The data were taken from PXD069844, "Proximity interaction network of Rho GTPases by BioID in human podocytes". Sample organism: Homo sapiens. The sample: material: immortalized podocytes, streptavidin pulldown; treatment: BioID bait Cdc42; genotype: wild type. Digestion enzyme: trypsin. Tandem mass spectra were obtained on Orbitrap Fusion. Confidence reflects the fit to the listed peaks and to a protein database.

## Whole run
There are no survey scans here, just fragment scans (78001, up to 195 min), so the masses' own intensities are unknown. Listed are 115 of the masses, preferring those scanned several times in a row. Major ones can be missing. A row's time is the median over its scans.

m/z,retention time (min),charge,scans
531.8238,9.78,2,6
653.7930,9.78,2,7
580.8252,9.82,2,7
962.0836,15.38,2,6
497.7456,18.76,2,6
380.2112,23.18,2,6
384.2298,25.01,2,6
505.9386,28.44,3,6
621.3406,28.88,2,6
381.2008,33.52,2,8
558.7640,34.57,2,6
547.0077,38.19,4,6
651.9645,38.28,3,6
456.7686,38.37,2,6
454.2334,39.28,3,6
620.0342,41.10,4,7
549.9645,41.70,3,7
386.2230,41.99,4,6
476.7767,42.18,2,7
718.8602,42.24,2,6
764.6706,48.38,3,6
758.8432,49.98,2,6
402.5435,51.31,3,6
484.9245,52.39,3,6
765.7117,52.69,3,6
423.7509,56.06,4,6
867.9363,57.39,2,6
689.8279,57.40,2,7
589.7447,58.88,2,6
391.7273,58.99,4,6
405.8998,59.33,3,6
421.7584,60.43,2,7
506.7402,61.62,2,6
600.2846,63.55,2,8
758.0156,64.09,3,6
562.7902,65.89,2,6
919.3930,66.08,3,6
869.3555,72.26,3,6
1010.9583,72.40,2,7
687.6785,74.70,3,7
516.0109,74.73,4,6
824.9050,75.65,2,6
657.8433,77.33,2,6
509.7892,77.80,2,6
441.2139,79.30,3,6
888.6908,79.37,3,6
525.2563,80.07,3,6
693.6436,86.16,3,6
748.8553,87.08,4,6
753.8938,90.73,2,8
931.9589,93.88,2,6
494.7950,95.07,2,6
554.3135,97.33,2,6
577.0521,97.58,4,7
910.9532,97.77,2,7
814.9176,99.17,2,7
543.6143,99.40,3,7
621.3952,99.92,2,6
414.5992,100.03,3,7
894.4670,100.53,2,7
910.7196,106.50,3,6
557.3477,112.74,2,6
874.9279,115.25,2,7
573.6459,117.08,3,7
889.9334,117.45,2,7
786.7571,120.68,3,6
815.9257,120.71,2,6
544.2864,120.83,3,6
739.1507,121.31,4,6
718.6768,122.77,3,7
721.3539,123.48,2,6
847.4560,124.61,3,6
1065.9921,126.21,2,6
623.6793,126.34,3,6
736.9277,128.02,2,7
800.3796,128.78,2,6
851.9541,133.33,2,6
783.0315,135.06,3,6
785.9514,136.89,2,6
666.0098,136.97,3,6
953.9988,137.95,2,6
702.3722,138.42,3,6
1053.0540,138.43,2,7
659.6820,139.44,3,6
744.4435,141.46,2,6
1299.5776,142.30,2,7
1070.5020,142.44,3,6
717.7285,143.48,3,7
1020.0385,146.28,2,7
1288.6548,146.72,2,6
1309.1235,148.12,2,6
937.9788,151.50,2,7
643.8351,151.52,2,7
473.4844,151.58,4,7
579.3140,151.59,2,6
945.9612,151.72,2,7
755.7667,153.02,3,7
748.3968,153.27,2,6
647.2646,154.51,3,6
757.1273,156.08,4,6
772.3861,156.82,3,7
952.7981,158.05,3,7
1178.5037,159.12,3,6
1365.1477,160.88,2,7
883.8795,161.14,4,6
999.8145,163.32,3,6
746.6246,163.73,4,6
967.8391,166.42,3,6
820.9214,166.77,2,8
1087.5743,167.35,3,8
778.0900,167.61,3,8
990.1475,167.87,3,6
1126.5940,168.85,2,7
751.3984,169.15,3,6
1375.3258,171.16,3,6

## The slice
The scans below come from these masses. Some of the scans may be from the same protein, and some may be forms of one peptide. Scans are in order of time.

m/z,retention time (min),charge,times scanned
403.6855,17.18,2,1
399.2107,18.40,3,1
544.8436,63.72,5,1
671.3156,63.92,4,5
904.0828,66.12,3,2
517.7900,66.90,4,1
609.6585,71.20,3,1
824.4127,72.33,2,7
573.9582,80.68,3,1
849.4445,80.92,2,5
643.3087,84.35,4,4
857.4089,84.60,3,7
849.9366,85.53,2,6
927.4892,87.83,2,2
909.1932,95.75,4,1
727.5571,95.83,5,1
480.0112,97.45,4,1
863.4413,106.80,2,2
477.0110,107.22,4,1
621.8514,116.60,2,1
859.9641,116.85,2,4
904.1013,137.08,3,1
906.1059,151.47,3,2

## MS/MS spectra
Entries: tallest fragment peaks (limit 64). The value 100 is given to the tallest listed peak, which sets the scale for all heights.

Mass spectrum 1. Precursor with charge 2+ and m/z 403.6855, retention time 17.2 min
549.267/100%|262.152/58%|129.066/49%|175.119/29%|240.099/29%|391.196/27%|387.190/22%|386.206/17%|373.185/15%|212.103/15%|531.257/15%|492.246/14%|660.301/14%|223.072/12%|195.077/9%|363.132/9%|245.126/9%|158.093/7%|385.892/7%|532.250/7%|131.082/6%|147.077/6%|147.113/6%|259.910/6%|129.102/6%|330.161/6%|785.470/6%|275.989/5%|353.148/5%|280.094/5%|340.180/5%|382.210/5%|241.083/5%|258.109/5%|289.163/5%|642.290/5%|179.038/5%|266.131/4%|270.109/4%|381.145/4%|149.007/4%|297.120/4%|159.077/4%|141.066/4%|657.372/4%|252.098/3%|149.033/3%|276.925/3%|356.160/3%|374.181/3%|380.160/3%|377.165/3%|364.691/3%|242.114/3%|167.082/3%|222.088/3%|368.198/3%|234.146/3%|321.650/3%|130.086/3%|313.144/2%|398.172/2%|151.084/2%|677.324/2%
Fragment ions:
ion	m/z
y1	175.119
y2	262.152
y3	391.196
y4	492.246
y5	549.267
y6	677.324
b2	258.109
y1-NH3	158.093
y2-NH3	245.126
y3-H2O	373.185
y5-H2O	531.257
y5-H2O²⁺	266.131
y6-NH3	660.301
y6-H2O²⁺	330.161
b2-H2O	240.099
b2-NH3	241.083
b3-H2O	297.120
b4-H2O	398.172
int GT-CO	131.082
int GT-H2O	141.066
int GT	159.077
First choice: EQGTESR
Conf.: 0.99

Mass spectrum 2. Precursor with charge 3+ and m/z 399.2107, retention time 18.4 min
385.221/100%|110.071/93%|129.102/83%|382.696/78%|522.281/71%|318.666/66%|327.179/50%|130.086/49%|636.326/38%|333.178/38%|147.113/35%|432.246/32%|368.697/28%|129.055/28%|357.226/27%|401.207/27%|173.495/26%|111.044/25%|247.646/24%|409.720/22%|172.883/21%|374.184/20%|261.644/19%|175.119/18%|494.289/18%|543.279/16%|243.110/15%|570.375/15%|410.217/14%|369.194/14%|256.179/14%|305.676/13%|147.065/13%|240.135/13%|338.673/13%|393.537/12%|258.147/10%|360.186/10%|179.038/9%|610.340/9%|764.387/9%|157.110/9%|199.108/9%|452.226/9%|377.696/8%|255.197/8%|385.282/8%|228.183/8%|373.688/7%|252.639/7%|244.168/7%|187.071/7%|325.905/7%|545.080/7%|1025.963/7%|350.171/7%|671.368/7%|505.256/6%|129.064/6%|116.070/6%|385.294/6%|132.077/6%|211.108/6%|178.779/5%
Fragment ions:
ion	m/z
y1	147.113
y3	333.178
y4	432.246
b2	256.179
b3	385.221
b4	522.281
b4²⁺	261.644
b5	636.326
b5²⁺	318.666
b6	764.387
b6²⁺	382.696
y1-H2O	129.102
y1-NH3	130.086
y2-H2O	258.147
y5-NH3	543.279
b4-NH3	505.256
b4-H2O²⁺	252.639
b6-H2O²⁺	373.688
b6-NH3²⁺	374.184
b8-NH3²⁺	452.226
a2	228.183
a3	357.226
a4	494.289
parent-NH3³⁺	393.537
int GE	187.071
int NQ	243.110
imm. H	110.071
First choice: RVEHNQVGEK
Conf.: 0.99

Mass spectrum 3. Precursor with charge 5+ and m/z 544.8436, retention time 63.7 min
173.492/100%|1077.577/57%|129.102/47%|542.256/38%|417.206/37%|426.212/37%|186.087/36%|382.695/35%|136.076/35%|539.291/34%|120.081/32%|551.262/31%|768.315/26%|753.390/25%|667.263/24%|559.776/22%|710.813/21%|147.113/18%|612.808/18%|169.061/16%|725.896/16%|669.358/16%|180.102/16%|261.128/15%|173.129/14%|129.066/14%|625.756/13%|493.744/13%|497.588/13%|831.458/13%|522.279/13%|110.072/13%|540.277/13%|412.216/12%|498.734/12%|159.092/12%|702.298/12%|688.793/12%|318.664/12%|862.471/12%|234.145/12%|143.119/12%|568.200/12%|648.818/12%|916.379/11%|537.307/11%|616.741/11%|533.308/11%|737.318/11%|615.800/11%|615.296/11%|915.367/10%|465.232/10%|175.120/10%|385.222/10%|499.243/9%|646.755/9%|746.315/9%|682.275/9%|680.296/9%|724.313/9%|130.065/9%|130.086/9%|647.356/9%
Fragment ions:
ion	m/z
y1	147.113
y2	234.145
y5	465.232
y11²⁺	625.756
y13²⁺	710.813
y14²⁺	746.315
b3	385.222
b4	522.279
b5²⁺	318.664
b6²⁺	382.695
b7²⁺	426.212
b9²⁺	551.262
b10²⁺	615.296
y1-H2O	129.102
y1-NH3	130.086
y11-H2O²⁺	616.741
y13-NH3²⁺	702.298
y14-H2O²⁺	737.318
b2-NH3²⁺	120.081
b7-H2O²⁺	417.206
b8-H2O²⁺	498.734
b9-H2O²⁺	542.256
imm. H	110.072
imm. Y	136.076
imm. W	159.092
b10²⁺ 13C	615.800
First choice: RVEHNQSYSQAGITETEWTSGSSK with a calcium ion in place of two protons (+37.947 Da); the site is not settled
Conf.: 0.90

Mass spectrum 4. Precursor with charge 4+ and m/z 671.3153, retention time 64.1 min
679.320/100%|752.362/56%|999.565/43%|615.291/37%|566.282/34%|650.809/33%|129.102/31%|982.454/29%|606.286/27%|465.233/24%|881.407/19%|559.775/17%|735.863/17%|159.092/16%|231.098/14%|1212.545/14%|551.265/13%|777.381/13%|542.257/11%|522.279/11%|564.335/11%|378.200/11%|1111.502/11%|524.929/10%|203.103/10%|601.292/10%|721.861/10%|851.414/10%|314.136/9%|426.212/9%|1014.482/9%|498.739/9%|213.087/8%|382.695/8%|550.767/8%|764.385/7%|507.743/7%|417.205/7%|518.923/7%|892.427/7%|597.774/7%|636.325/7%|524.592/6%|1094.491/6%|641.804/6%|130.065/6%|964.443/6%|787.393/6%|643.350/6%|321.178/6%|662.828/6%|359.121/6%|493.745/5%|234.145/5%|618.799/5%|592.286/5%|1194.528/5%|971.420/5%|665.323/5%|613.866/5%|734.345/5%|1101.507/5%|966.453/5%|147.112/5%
Compared with scan 3, the neutral mass is about 37.95 Da lighter. The peaks in common include that scan's b4, b6²⁺, b7²⁺, b9²⁺, b10²⁺, y1, y2 and y5.
Fragment ions:
ion	m/z
y1	147.112
y2	234.145
y3	321.178
y4	378.200
y5	465.233
y6	566.282
y7	752.362
y8	881.407
y9	982.454
y10	1111.502
y11	1212.545
b4	522.279
b5	636.325
b6	764.385
b6²⁺	382.695
b7	851.414
b7²⁺	426.212
b8	1014.482
b8²⁺	507.743
b9	1101.507
b9²⁺	551.265
b10²⁺	615.291
b11²⁺	650.809
b12²⁺	679.320
b13²⁺	735.863
b14³⁺	524.592
b16³⁺	601.292
y1-H2O	129.102
y7-H2O	734.345
y9-H2O	964.443
y11-H2O	1194.528
y11-H2O²⁺	597.774
b7-H2O²⁺	417.205
b8-H2O²⁺	498.739
b9-H2O²⁺	542.257
b10-H2O²⁺	606.286
b11-H2O²⁺	641.804
b14-H2O²⁺	777.381
b16-H2O²⁺	892.427
int TE-CO	203.103
int TE-H2O	213.087
int TE	231.098
imm. W	159.092
b14³⁺ 13C	524.929
First choice: RVEHNQSYSQAGITETEWTSGSSK
Conf.: 0.99

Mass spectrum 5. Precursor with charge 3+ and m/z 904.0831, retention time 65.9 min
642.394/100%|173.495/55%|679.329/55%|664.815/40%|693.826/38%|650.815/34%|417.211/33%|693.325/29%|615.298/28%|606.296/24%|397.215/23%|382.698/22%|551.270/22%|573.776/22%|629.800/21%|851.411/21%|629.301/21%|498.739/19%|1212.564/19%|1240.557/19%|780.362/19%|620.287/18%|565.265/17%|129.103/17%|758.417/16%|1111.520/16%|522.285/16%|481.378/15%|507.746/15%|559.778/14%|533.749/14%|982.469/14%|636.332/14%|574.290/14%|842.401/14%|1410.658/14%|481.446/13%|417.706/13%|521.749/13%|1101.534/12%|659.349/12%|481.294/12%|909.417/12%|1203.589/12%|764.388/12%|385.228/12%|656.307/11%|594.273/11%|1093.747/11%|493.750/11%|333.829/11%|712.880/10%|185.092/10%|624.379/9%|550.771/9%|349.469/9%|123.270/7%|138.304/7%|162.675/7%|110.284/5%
Fragment ions:
ion	m/z
y6	594.273
y7	780.362
y8	909.417
y11	1240.557
y13	1410.658
b3	385.228
b4	522.285
b5	636.332
b6	764.388
b6²⁺	382.698
b7	851.411
b8²⁺	507.746
b9	1101.534
b9²⁺	551.270
b10²⁺	615.298
b11²⁺	650.815
b12²⁺	679.329
y1-H2O	129.103
b7-H2O²⁺	417.211
b7-NH3²⁺	417.706
b8-H2O²⁺	498.739
b10-NH3	1212.564
b10-H2O²⁺	606.296
b15-NH3²⁺	842.401
First choice: RVEHNQSYSQAGITETEWTS[Formyl]GSSK
Conf.: 0.10
Could also be: RVEHNQSYSQAGITETEWTSGS[Formyl]SK 0.10; RVEHNQSYSQAGITETEWTSGSS[Formyl]K 0.10; RVEHNQSYSQAGITETEWT[Formyl]SGSSK 0.05
Positional isomers that this scan does not fully resolve.

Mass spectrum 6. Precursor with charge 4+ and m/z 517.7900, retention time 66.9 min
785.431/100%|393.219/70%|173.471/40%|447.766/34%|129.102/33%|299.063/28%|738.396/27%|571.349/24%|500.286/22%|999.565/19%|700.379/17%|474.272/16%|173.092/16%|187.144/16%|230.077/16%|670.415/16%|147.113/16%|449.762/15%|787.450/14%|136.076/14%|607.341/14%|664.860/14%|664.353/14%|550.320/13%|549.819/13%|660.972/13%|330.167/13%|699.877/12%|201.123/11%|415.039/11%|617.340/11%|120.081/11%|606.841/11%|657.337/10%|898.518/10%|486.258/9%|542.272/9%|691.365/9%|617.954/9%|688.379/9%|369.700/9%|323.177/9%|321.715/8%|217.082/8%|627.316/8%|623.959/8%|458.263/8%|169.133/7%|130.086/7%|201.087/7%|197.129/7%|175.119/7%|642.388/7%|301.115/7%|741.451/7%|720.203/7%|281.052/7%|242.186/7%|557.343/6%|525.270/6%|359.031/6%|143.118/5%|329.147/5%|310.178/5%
Fragment ions:
ion	m/z
y1	147.113
y5	617.340
y6	688.379
y7	785.431
y7²⁺	393.219
y8	898.518
y8²⁺	449.762
y9	999.565
y9²⁺	500.286
y10²⁺	549.819
y11²⁺	606.841
y12²⁺	664.353
y13²⁺	699.877
b2	242.186
b4	458.263
b5	571.349
b6	670.415
b7	741.451
y1-H2O	129.102
y1-NH3	130.086
y13-NH3²⁺	691.365
int VT	201.123
int SE	217.082
int N[Deamidated]N	230.077
int AN[Deamidated]N	301.115
int N[Deamidated]NV	329.147
int SEL	330.167
y10²⁺ 13C	550.320
y11²⁺ 13C	607.341
y12²⁺ 13C	664.860
y13²⁺ 13C	700.379
First choice: LKSELVAN[Deamidated]NVTLPAGEQRK
Conf.: 0.65
Could also be: LKSELVANN[Deamidated]VTLPAGEQRK 0.30
Positional isomers that this scan does not fully resolve.

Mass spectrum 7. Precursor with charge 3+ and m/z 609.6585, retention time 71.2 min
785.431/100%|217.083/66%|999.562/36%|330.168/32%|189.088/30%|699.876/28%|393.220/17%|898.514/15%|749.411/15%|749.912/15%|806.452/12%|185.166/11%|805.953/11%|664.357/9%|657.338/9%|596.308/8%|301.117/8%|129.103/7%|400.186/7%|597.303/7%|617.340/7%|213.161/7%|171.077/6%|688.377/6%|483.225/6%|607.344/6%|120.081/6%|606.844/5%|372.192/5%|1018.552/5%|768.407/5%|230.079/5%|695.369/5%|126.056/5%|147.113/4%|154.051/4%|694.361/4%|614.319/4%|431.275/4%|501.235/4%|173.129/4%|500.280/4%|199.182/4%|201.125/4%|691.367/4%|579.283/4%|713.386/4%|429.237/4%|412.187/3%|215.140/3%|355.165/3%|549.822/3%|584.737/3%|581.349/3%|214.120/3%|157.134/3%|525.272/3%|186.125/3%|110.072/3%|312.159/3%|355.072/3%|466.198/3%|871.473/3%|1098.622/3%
Fragment ions:
ion	m/z
y1	147.113
y3	431.275
y5	617.340
y6	688.377
y7	785.431
y7²⁺	393.220
y8	898.514
y9	999.562
y10²⁺	549.822
y12²⁺	664.357
y13²⁺	699.876
y14²⁺	749.411
y15²⁺	805.953
b2	217.083
b3	330.168
b4	429.237
b5	500.280
b6	614.319
y1-H2O	129.103
y7-NH3	768.407
y13-NH3²⁺	691.367
b3-H2O	312.159
b6-H2O	596.308
a2	189.088
int VT-CO	173.129
int LV-CO	185.166
int VT	201.125
int LV	213.161
int TL	215.140
int NN[Deamidated]	230.079
int ANN[Deamidated]	301.117
int PAGE	355.165
int VANN[Deamidated]	400.186
int PAGEQ	483.225
y14²⁺ 13C	749.912
y15²⁺ 13C	806.452
First choice: SELVANN[Deamidated]VTLPAGEQRK
Conf.: 0.55
Could also be: SELVAN[Deamidated]NVTLPAGEQRK 0.45
Positional isomers that this scan does not fully resolve.

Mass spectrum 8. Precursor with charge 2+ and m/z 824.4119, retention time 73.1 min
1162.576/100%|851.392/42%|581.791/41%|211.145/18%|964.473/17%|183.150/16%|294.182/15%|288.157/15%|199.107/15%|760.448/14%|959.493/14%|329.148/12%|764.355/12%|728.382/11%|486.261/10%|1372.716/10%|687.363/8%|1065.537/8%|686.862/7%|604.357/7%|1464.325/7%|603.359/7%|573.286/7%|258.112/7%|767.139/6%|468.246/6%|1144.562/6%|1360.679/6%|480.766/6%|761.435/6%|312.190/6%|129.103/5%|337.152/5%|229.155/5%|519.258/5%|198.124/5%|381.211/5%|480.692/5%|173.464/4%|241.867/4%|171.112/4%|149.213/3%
Fragment ions:
ion	m/z
y4	519.258
y7	764.355
y8	851.392
y9	964.473
y10	1065.537
y11	1162.576
y11²⁺	581.791
y13	1372.716
y13²⁺	686.862
b5	486.261
y11-H2O	1144.562
y11-NH3²⁺	573.286
y14-H2O²⁺	728.382
b3-H2O	258.112
b5-H2O	468.246
int TP-CO	171.112
int PL-CO	183.150
int TP	199.107
int PL	211.145
int ISS	288.157
y13²⁺ 13C	687.363
First choice: SSTPLPTISSSAENTR
Conf.: 0.90

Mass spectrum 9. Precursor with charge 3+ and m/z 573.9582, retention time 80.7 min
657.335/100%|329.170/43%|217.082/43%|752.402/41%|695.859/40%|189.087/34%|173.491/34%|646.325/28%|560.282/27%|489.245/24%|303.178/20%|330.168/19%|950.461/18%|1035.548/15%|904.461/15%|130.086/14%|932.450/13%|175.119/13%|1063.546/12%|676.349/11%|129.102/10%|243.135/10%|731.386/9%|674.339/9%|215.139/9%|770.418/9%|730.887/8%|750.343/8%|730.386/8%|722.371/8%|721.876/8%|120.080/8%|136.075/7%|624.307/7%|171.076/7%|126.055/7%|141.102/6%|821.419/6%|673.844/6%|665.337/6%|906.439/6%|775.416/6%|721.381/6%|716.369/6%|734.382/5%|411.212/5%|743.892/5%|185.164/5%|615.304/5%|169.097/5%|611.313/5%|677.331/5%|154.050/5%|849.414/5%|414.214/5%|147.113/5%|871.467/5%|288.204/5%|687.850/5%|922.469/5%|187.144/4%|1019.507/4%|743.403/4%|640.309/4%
Fragment ions: none
First choice: no confident match

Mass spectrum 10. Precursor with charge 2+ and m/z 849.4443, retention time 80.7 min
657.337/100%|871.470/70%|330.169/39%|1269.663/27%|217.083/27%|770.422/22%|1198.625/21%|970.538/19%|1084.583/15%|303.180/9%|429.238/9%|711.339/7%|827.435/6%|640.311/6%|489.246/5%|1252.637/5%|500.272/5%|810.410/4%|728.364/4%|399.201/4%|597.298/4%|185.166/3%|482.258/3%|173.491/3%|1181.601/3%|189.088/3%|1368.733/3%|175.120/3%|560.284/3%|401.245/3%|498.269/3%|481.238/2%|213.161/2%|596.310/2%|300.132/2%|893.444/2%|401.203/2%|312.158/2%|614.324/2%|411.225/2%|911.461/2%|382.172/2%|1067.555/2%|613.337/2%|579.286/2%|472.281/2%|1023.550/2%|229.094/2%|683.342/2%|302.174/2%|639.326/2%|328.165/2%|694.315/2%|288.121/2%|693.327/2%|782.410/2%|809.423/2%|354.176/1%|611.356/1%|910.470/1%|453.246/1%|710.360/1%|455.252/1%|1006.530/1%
Fragment ions:
ion	m/z
y1	175.120
y2	303.180
y4	489.246
y5	560.284
y6	657.337
y7	770.422
y8	871.470
y9	970.538
y10	1084.583
y11	1198.625
y12	1269.663
y13	1368.733
b2	217.083
b3	330.169
b4	429.238
b5	500.272
b6	614.324
b7	728.364
b8	827.435
y6-H2O	639.326
y6-NH3	640.311
y10-NH3	1067.555
y11-NH3	1181.601
y12-NH3	1252.637
b3-H2O	312.158
b4-H2O	411.225
b6-H2O	596.310
b6-NH3	597.298
b7-NH3	711.339
b8-H2O	809.423
b8-NH3	810.410
b9-H2O	910.470
b9-NH3	911.461
b10-H2O	1023.550
a2	189.088
a3	302.174
a4	401.245
a5	472.281
int LV-CO	185.166
int LV	213.161
int NN	229.094
int ANN	300.132
int NNV	328.165
int VANN	399.201
First choice: SELVANNVTLPAGEQR
Conf.: 0.99

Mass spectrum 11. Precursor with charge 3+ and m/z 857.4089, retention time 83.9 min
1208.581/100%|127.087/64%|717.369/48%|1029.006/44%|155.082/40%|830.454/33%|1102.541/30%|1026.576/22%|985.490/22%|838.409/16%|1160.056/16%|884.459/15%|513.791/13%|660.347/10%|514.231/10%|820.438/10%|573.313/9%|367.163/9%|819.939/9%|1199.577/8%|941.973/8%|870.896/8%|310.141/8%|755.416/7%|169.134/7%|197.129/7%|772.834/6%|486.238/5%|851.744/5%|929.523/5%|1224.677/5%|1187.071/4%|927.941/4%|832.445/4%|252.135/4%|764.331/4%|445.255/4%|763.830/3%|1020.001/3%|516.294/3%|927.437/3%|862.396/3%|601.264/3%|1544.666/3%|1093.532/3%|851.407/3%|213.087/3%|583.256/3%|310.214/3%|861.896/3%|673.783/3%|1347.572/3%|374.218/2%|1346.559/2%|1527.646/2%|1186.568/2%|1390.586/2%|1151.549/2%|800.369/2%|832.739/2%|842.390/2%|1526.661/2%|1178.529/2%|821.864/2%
Fragment ions:
ion	m/z
y4	374.218
y5	445.255
y6	516.294
y7	573.313
y8	660.347
y9	717.369
y10	830.454
y11	929.523
y12	1026.576
y12²⁺	513.791
y14	1224.677
y16²⁺	755.416
y17²⁺	819.939
y18²⁺	884.459
y19²⁺	941.973
y20²⁺	985.490
y21²⁺	1029.006
y22²⁺	1102.541
y23²⁺	1160.056
y24²⁺	1208.581
y25³⁺	838.409
b2	155.082
b3	252.135
b4	367.163
b5	514.231
b6	601.264
b12	1346.559
b12²⁺	673.783
b14	1544.666
b14²⁺	772.834
b16²⁺	870.896
b17²⁺	927.437
y21-H2O²⁺	1020.001
y22-H2O²⁺	1093.532
y23-NH3²⁺	1151.549
y24-H2O²⁺	1199.577
b6-H2O	583.256
b14-H2O	1526.661
b14-NH3	1527.646
b14-H2O²⁺	763.830
b16-H2O²⁺	861.896
a2	127.087
a5	486.238
parent-H2O³⁺	851.407
parent-NH3³⁺	851.744
int PV-CO	169.134
int PV	197.129
int PD	213.087
int PPD	310.141
int PVL	310.214
b14-H2O²⁺ 13C	764.331
y17²⁺ 13C	820.438
b16-H2O²⁺ 13C	862.396
b17²⁺ 13C	927.941
b12 13C	1347.572
First choice: GPPDFSSDEEREPTPVLGSGAAAAGR
Conf.: 0.99

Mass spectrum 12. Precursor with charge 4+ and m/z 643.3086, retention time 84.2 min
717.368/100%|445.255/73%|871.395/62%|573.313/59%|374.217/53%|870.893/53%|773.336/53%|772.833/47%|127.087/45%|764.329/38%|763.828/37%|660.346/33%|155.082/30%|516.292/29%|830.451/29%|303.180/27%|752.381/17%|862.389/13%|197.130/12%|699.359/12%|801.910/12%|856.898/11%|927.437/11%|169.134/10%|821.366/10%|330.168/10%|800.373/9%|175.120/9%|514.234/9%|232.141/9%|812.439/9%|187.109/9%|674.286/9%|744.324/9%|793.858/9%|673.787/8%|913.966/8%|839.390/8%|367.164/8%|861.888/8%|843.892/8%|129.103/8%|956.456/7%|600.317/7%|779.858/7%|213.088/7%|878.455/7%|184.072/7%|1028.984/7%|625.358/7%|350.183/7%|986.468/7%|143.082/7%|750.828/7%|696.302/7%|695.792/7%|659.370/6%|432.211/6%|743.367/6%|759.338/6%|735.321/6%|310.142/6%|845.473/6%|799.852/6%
The same neutral mass as scan 11, at another charge and at about the same time. Recurring here: scan 11's b17²⁺, y4, y5, y6, y7, y8, y9 and y10.
Fragment ions:
ion	m/z
y1	175.120
y2	232.141
y3	303.180
y4	374.217
y5	445.255
y6	516.292
y7	573.313
y8	660.346
y9	717.368
y10	830.451
b2	155.082
b4	367.164
b5	514.234
b12²⁺	673.787
b14²⁺	772.833
b15²⁺	821.366
b16²⁺	870.893
b17²⁺	927.437
y9-H2O	699.359
y9-H2O²⁺	350.183
y10-H2O	812.439
b14-H2O²⁺	763.828
b16-H2O²⁺	861.888
a2	127.087
int AA	143.082
int PV-CO	169.134
int PV	197.130
int PD	213.088
int PPD	310.142
b12²⁺ 13C	674.286
b14-H2O²⁺ 13C	764.329
b14²⁺ 13C	773.336
b16-H2O²⁺ 13C	862.389
b16²⁺ 13C	871.395
First choice: GPPDFSSDEEREPTPVLGSGAAAAGR
Conf.: 0.99

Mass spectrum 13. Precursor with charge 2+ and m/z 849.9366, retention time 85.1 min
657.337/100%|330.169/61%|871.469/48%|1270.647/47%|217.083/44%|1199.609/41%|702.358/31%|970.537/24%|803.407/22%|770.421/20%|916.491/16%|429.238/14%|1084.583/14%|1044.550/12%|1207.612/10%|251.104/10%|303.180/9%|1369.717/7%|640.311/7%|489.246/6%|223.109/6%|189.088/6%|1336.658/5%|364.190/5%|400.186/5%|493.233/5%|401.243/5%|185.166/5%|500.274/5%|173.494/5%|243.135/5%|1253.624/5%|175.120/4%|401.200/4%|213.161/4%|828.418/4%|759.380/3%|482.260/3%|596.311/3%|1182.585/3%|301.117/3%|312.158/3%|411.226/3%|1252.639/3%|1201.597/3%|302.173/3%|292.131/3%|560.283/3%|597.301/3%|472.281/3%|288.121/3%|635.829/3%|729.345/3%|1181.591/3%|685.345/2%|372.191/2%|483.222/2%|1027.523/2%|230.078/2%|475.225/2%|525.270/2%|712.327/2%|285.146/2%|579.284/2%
Relative to scan 10, this peptide measures about 0.98 Da heavier. Shared peaks include that scan's y2, y4, y5, y6, y7, y8, y9 and y10. Shifted by that mass: scan 10's b7 to 729.345, b8 to 828.418, y11 to 1199.609, y12 to 1270.647, y13 to 1369.717.
Fragment ions:
ion	m/z
y1	175.120
y2	303.180
y4	489.246
y5	560.283
y6	657.337
y7	770.421
y8	871.469
y9	970.537
y10	1084.583
y11	1199.609
y12	1270.647
y12²⁺	635.829
y13	1369.717
b2	217.083
b3	330.169
b4	429.238
b5	500.274
b7	729.345
b8	828.418
y6-NH3	640.311
y11-H2O	1181.591
y11-NH3	1182.585
y12-H2O	1252.639
y12-NH3	1253.624
b3-H2O	312.158
b4-H2O	411.226
b5-H2O	482.260
b7-NH3	712.327
a2	189.088
a3	302.173
a4	401.243
a5	472.281
int LV-CO	185.166
int LV	213.161
int N[Deamidated]N	230.078
int EL	243.135
int AN[Deamidated]N	301.117
int VAN[Deamidated]N	400.186
int PAGEQ	483.222
First choice: SELVAN[Deamidated]NVTLPAGEQR
Conf.: 0.95

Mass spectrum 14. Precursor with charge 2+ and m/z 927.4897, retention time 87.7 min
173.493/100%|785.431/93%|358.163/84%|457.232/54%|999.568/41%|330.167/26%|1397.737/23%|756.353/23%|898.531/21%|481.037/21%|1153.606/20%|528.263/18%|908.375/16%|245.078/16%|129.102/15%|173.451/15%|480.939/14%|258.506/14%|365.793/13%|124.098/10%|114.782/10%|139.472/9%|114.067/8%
Fragment ions:
ion	m/z
y7	785.431
y9	999.568
y13	1397.737
b2	245.078
b3	358.163
b4	457.232
b5	528.263
b7	756.353
y1-H2O	129.102
a3	330.167
First choice: [Formyl]-SELVANNVTLPAGEQRK
Conf.: 0.40

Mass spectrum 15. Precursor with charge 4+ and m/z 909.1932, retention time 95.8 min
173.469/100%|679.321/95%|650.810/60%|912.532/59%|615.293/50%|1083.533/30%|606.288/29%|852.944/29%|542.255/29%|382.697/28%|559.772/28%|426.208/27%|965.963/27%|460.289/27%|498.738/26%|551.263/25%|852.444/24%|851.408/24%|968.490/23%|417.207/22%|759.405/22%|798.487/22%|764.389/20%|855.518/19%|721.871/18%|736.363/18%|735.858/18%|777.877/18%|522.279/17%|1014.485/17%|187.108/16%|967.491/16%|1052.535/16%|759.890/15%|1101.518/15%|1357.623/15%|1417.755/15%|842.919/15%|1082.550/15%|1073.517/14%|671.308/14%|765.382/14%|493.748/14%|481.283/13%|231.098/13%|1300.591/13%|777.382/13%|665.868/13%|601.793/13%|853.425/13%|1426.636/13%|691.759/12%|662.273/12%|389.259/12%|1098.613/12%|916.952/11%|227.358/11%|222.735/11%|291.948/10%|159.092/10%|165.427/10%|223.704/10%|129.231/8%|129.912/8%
Against scan 4, the neutral mass is about 951.51 Da heavier. Shared peaks include that scan's b7²⁺, b8, b9, b9²⁺, b10²⁺, b11²⁺, b12²⁺ and b13²⁺. Moved by the same mass: that scan's y1 to 1098.613 (y10 here).
Fragment ions:
ion	m/z
y3	389.259
y4	460.289
y7	798.487
y8	855.518
y9	912.532
y10	1098.613
y15²⁺	759.405
y16²⁺	852.444
y17²⁺	916.952
y18²⁺	967.491
y20²⁺	1082.550
b4	522.279
b6	764.389
b6²⁺	382.697
b7	851.408
b7²⁺	426.208
b8	1014.485
b9	1101.518
b9²⁺	551.263
b10²⁺	615.293
b11	1300.591
b11²⁺	650.810
b12	1357.623
b12²⁺	679.321
b13²⁺	735.858
b17²⁺	965.963
y20-H2O²⁺	1073.517
b7-H2O²⁺	417.207
b8-H2O²⁺	498.738
b9-H2O²⁺	542.255
b10-H2O²⁺	606.288
b14-H2O²⁺	777.382
b14-NH3²⁺	777.877
int TE	231.098
imm. W	159.092
b13²⁺ 13C	736.363
y16²⁺ 13C	852.944
First choice: RVEHNQSYSQAGITETEWTSGSSK[Carboxymethyl]GGPLQALTR
Conf.: 0.70

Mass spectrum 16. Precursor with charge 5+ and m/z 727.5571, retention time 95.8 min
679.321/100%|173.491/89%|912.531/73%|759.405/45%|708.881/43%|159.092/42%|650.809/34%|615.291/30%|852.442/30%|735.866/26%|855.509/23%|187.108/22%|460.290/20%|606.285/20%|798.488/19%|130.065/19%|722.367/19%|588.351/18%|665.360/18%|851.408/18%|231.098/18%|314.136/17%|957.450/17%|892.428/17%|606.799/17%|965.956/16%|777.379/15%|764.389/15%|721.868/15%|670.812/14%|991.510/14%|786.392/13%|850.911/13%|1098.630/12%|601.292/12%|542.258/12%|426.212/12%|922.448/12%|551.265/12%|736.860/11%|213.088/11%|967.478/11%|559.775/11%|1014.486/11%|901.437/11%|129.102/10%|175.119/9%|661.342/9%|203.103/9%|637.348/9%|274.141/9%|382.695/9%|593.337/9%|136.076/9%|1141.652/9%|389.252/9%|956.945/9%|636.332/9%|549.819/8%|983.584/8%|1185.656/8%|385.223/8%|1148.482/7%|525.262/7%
Compared with scan 4, this peptide measures about 951.52 Da heavier. Shared peaks include that scan's b7²⁺, b8, b9²⁺, b10²⁺, b11²⁺, b12²⁺, b13²⁺ and b16³⁺. Shifted by that mass: scan 4's y1 to 1098.630 (y10 here), y2 to 1185.656 (y11 here).
Fragment ions:
ion	m/z
y1	175.119
y3	389.252
y4	460.290
y5	588.351
y7	798.488
y8	855.509
y9	912.531
y10	1098.630
y10²⁺	549.819
y11	1185.656
y11²⁺	593.337
y13²⁺	665.360
y14²⁺	708.881
y15²⁺	759.405
y16²⁺	852.442
y18²⁺	967.478
b3	385.223
b5	636.332
b6	764.389
b6²⁺	382.695
b7	851.408
b7²⁺	426.212
b8	1014.486
b9²⁺	551.265
b10²⁺	615.291
b11²⁺	650.809
b12²⁺	679.321
b13²⁺	735.866
b14²⁺	786.392
b15²⁺	850.911
b16²⁺	901.437
b16³⁺	601.292
b17²⁺	965.956
b9-H2O²⁺	542.258
b10-H2O²⁺	606.285
b12-NH3²⁺	670.812
b14-H2O²⁺	777.379
b16-H2O²⁺	892.428
b17-H2O²⁺	956.945
b17-NH3²⁺	957.450
int TE-CO	203.103
int TE-H2O	213.088
int TE	231.098
int SK[Carboxymethyl]	274.141
imm. Y	136.076
imm. W	159.092
First choice: RVEHNQSYSQAGITETEWTSGSSK[Carboxymethyl]GGPLQALTR
Conf.: 0.75

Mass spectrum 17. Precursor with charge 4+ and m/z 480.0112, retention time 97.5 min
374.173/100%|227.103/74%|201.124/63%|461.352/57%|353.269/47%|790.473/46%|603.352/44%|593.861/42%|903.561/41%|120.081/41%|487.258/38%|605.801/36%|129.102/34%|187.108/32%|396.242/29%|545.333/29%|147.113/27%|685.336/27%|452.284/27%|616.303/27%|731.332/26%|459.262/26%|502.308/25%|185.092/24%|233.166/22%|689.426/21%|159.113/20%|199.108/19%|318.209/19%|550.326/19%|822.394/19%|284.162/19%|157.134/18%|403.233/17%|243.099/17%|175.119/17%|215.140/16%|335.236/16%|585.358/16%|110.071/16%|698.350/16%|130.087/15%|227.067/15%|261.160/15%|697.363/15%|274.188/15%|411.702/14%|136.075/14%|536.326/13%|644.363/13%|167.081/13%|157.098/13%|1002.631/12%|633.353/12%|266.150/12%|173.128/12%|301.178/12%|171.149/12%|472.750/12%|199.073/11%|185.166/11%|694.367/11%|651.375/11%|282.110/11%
Fragment ions:
ion	m/z
y1	147.113
y5	689.426
y6	790.473
y7	903.561
y7²⁺	452.284
y8	1002.631
y9²⁺	545.333
y10²⁺	593.861
y10³⁺	396.242
y11²⁺	651.375
b2	227.103
b3	374.173
b4	487.258
b5	616.303
b6	731.332
y1-H2O	129.102
y1-NH3	130.087
y9-H2O²⁺	536.326
a2	199.108
a4	459.262
int PS-CO	157.098
int SV-CO	159.113
int PS-H2O	167.081
int PS	185.092
int SV	187.108
int LT	215.140
int FL-CO	233.166
int FL	261.160
int PSV-H2O	266.150
int PSV	284.162
imm. F	120.081
First choice: PEFLEDPSVLTK[Carboxymethyl]DKLK
Conf.: 0.30
Could also be: PEFLEDPSVLTKDK[Carboxymethyl]LK 0.30
Positional isomers that this scan does not fully resolve.

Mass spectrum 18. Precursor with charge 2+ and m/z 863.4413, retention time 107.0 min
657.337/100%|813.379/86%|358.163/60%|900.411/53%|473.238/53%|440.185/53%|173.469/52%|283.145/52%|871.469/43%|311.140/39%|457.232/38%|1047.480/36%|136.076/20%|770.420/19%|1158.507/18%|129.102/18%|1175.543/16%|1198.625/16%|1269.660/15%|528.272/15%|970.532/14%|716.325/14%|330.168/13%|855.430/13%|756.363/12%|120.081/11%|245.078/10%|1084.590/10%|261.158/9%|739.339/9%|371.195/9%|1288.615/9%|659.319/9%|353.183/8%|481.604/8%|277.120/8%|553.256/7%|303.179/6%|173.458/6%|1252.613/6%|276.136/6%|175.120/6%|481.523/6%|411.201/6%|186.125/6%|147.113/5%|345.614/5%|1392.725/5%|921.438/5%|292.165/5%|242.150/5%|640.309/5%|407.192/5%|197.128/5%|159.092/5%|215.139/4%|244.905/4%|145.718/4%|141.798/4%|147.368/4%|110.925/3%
Compared with scan 10, this peptide measures about 27.99 Da heavier. Recurring here: scan 10's y2, y6, y7, y8, y9, y10, y11 and y12. Moved by the same mass: scan 10's b2 to 245.078, b3 to 358.163, b4 to 457.232, b5 to 528.272, b7 to 756.363.
Fragment ions:
ion	m/z
y1	175.120
y2	303.179
y6	657.337
y7	770.420
y8	871.469
y9	970.532
y10	1084.590
y11	1198.625
y12	1269.660
b2	245.078
b3	358.163
b4	457.232
b5	528.272
b7	756.363
b8	855.430
y6-NH3	640.309
b7-NH3	739.339
a3	330.168
First choice: [Formyl]-SELVANNVTLPAGEQR
Conf.: 0.85

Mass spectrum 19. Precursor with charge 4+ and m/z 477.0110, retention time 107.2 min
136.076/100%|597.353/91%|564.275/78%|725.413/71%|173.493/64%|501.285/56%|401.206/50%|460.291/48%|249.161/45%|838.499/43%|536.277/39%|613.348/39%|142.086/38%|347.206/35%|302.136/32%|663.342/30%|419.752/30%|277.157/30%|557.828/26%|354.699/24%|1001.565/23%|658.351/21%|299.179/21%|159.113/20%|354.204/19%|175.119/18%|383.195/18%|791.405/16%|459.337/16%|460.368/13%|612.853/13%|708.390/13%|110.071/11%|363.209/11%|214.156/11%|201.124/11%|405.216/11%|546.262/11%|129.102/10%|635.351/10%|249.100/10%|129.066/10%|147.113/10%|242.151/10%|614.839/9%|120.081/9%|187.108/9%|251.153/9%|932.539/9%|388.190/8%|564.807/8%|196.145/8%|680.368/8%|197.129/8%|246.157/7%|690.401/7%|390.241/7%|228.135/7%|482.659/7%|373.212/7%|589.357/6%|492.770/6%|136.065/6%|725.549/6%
Fragment ions:
ion	m/z
y1	175.119
y2	246.157
y3	347.206
y4	460.291
y5	597.353
y5²⁺	299.179
y6	725.413
y6²⁺	363.209
y7	838.499
y7²⁺	419.752
y8	1001.565
y8²⁺	501.285
y9²⁺	557.828
b2	302.136
b3	401.206
b4	564.275
b5	663.342
b6	791.405
y6-NH3	708.390
y6-H2O²⁺	354.204
y6-NH3²⁺	354.699
y8-NH3²⁺	492.770
y10-H2O²⁺	612.853
y10-NH3²⁺	613.348
b3-H2O	383.195
b4-H2O	546.262
a1	159.113
a3	373.212
a4	536.277
int QL-CO	214.156
int VQ	228.135
int QL	242.151
int LY-CO	249.161
int HL	251.153
int LY	277.157
int LYL	390.241
int QLY	405.216
imm. H	110.071
imm. Y	136.076
First choice: K[Carboxymethyl]DVYVQLYLQHLTAR
Conf.: 0.75

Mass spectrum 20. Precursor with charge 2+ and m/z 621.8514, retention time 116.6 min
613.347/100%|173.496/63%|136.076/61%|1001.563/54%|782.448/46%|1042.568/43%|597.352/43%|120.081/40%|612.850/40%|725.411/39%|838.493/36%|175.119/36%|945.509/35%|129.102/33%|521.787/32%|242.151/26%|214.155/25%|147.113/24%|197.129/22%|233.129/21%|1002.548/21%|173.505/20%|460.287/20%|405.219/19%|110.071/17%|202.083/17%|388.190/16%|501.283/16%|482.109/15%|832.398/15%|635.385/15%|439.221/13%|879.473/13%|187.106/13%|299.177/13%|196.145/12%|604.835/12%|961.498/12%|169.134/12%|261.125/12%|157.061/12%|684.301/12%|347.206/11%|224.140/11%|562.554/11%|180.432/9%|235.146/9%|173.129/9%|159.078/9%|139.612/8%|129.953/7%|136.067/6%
Fragment ions:
ion	m/z
y1	175.119
y3	347.206
y4	460.287
y5	597.352
y5²⁺	299.177
y6	725.411
y7	838.493
y8	1001.563
y8²⁺	501.283
b2	242.151
b3	405.219
b2-H2O	224.140
b3-NH3	388.190
b7-NH3	879.473
a2	214.155
parent-H2O²⁺	612.850
parent-NH3²⁺	613.347
imm. H	110.071
imm. Y	136.076
First choice: QLYLQHLTAR
Conf.: 0.99

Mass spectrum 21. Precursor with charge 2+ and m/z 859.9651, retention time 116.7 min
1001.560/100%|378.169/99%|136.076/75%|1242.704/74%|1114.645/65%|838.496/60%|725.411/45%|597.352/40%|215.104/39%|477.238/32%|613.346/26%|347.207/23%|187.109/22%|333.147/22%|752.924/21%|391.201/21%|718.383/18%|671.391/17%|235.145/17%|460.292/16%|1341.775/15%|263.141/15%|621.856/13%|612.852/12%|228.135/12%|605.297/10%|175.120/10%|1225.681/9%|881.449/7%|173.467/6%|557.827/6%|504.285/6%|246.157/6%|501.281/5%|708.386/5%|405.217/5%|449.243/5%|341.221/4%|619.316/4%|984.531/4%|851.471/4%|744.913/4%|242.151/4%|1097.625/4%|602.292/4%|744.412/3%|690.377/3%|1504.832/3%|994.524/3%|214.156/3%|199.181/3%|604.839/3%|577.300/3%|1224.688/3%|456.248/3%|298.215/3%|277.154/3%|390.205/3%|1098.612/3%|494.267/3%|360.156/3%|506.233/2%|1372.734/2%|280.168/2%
Against scan 20, the neutral mass is about 476.23 Da heavier. Shared peaks include that scan's y1, y3, y4, y5, y6, y7, y8 and y8²⁺. Shifted by that mass: scan 20's b2 to 718.383 (b6 here), b3 to 881.449 (b7 here).
Fragment ions:
ion	m/z
y1	175.120
y2	246.157
y3	347.207
y4	460.292
y5	597.352
y6	725.411
y7	838.496
y8	1001.560
y8²⁺	501.281
y9	1114.645
y9²⁺	557.827
y10	1242.704
y10²⁺	621.856
y11	1341.775
y11²⁺	671.391
y12	1504.832
y12²⁺	752.924
b2	215.104
b3	378.169
b4	477.238
b5	605.297
b6	718.383
b7	881.449
b8	994.524
b11	1372.734
y6-NH3	708.386
y8-NH3	984.531
y9-NH3	1097.625
y10-H2O	1224.688
y10-NH3	1225.681
y10-H2O²⁺	612.852
y10-NH3²⁺	613.346
y12-NH3²⁺	744.412
b3-H2O	360.156
a2	187.109
a4	449.243
a5	577.300
int QL-CO	214.156
int VQ	228.135
int VY-CO	235.145
int QL	242.151
int VY	263.141
int LY	277.154
int VQL	341.221
int YVQ	391.201
int QLY	405.217
int YVQL	504.285
imm. Y	136.076
y12-NH3²⁺ 13C	744.913
First choice: DVYVQLYLQHLTAR
Conf.: 0.99

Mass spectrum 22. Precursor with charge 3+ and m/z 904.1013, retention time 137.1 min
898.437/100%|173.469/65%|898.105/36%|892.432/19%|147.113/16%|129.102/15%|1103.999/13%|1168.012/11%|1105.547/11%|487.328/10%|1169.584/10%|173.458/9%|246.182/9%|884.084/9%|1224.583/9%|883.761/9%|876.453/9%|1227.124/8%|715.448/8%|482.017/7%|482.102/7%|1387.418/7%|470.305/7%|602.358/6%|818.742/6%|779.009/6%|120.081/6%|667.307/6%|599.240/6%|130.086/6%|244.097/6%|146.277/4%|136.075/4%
Fragment ions:
ion	m/z
y1	147.113
y2	246.182
y4	487.328
y5	602.358
y6	715.448
y15²⁺	876.453
y19²⁺	1105.547
y20²⁺	1169.584
y21²⁺	1227.124
y1-H2O	129.102
y1-NH3	130.086
y4-NH3	470.305
b5-NH3	599.240
b19-NH3²⁺	1103.999
b20-NH3²⁺	1168.012
parent-H2O³⁺	898.105
parent-NH3³⁺	898.437
First choice: QEDKDDLDVTELTNEDLLDQLVK plus a sodium ion in place of a proton (+21.982 Da), site not determined
Conf.: 0.40

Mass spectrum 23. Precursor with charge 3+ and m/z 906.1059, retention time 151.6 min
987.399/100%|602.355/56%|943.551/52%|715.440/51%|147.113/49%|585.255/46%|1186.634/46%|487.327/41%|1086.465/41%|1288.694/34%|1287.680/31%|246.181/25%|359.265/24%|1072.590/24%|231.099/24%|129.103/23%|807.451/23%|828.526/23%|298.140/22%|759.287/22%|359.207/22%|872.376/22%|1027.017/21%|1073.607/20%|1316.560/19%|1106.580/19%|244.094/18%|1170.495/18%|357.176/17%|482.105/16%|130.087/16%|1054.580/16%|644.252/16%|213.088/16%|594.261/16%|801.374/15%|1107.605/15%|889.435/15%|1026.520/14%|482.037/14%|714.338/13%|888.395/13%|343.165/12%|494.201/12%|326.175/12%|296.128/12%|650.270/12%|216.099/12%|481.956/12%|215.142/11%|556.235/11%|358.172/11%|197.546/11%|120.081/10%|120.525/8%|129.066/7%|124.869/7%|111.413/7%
Fragment ions:
ion	m/z
y1	147.113
y2	246.181
y3	359.265
y4	487.327
y5	602.355
y6	715.440
y7	828.526
y8	943.551
y9	1072.590
y10	1186.634
y11	1287.680
b5	644.252
b6	759.287
b7	872.376
b8	987.399
b8²⁺	494.201
b9	1086.465
b10²⁺	594.261
b11	1316.560
y1-H2O	129.103
y1-NH3	130.087
y9-H2O	1054.580
b10-NH3	1170.495
b10-H2O²⁺	585.255
b11-NH3²⁺	650.270
a1	129.066
int TE-H2O	213.088
int LT	215.142
int TN	216.099
int TE	231.099
int NE	244.094
int LDQ	357.176
y11 13C	1288.694
First choice: [Formyl]-QEDKDDLDVTELTNEDLLDQLVK
Conf.: 0.90

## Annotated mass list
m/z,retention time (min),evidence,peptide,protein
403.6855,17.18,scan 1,EQGTESR,TMPO
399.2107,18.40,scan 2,RVEHNQVGEK,a variant or close relative of TMPO
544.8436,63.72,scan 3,RVEHNQSYSQAGITETEWTSGSSK with a calcium ion in place of two protons (+37.947 Da) (unlocalised),TMPO
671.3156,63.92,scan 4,RVEHNQSYSQAGITETEWTSGSSK,TMPO
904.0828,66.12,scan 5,RVEHNQSYSQAGITETEWTS[Formyl]GSSK (only a guess),"TMPO, if the peptide is right"
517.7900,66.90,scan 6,LKSELVAN[Deamidated]NVTLPAGEQRK (site uncertain),TMPO
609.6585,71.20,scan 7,SELVANN[Deamidated]VTLPAGEQRK (site uncertain),TMPO
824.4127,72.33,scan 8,SSTPLPTISSSAENTR,TMPO
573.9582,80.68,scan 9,no label,-
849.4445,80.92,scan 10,SELVANNVTLPAGEQR,TMPO
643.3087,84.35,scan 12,GPPDFSSDEEREPTPVLGSGAAAAGR,TMPO
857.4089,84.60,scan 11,GPPDFSSDEEREPTPVLGSGAAAAGR,TMPO
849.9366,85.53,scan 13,SELVAN[Deamidated]NVTLPAGEQR,TMPO
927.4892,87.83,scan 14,[Formyl]-SELVANNVTLPAGEQRK (only a guess),"TMPO, if the peptide is right"
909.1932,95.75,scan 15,RVEHNQSYSQAGITETEWTSGSSK[Carboxymethyl]GGPLQALTR (uncertain),"TMPO, if the peptide is right"
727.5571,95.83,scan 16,RVEHNQSYSQAGITETEWTSGSSK[Carboxymethyl]GGPLQALTR (uncertain),"TMPO, if the peptide is right"
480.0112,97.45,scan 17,PEFLEDPSVLTK[Carboxymethyl]DKLK (only a guess),"TMPO, if the peptide is right"
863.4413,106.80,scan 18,[Formyl]-SELVANNVTLPAGEQR,TMPO
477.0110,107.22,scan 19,K[Carboxymethyl]DVYVQLYLQHLTAR (uncertain),"TMPO, if the peptide is right"
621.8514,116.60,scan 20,QLYLQHLTAR,TMPO
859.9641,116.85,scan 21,DVYVQLYLQHLTAR,TMPO
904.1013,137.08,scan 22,QEDKDDLDVTELTNEDLLDQLVK + a sodium ion in place of a proton (+21.982 Da) (site open) (only a guess),"TMPO, if the peptide is right"
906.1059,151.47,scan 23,[Formyl]-QEDKDDLDVTELTNEDLLDQLVK,TMPO

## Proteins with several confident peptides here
- Scans 1, 2, 3, 4, 6, 7, 8, 10, 11, 12, 13, 18, 20, 21 and 23: 11 peptides of Lamina-associated polypeptide 2, isoforms beta/gamma (TMPO, P42167) or of its close relatives. Scans 5, 14, 15, 16, 17, 19 and 22 may belong here too.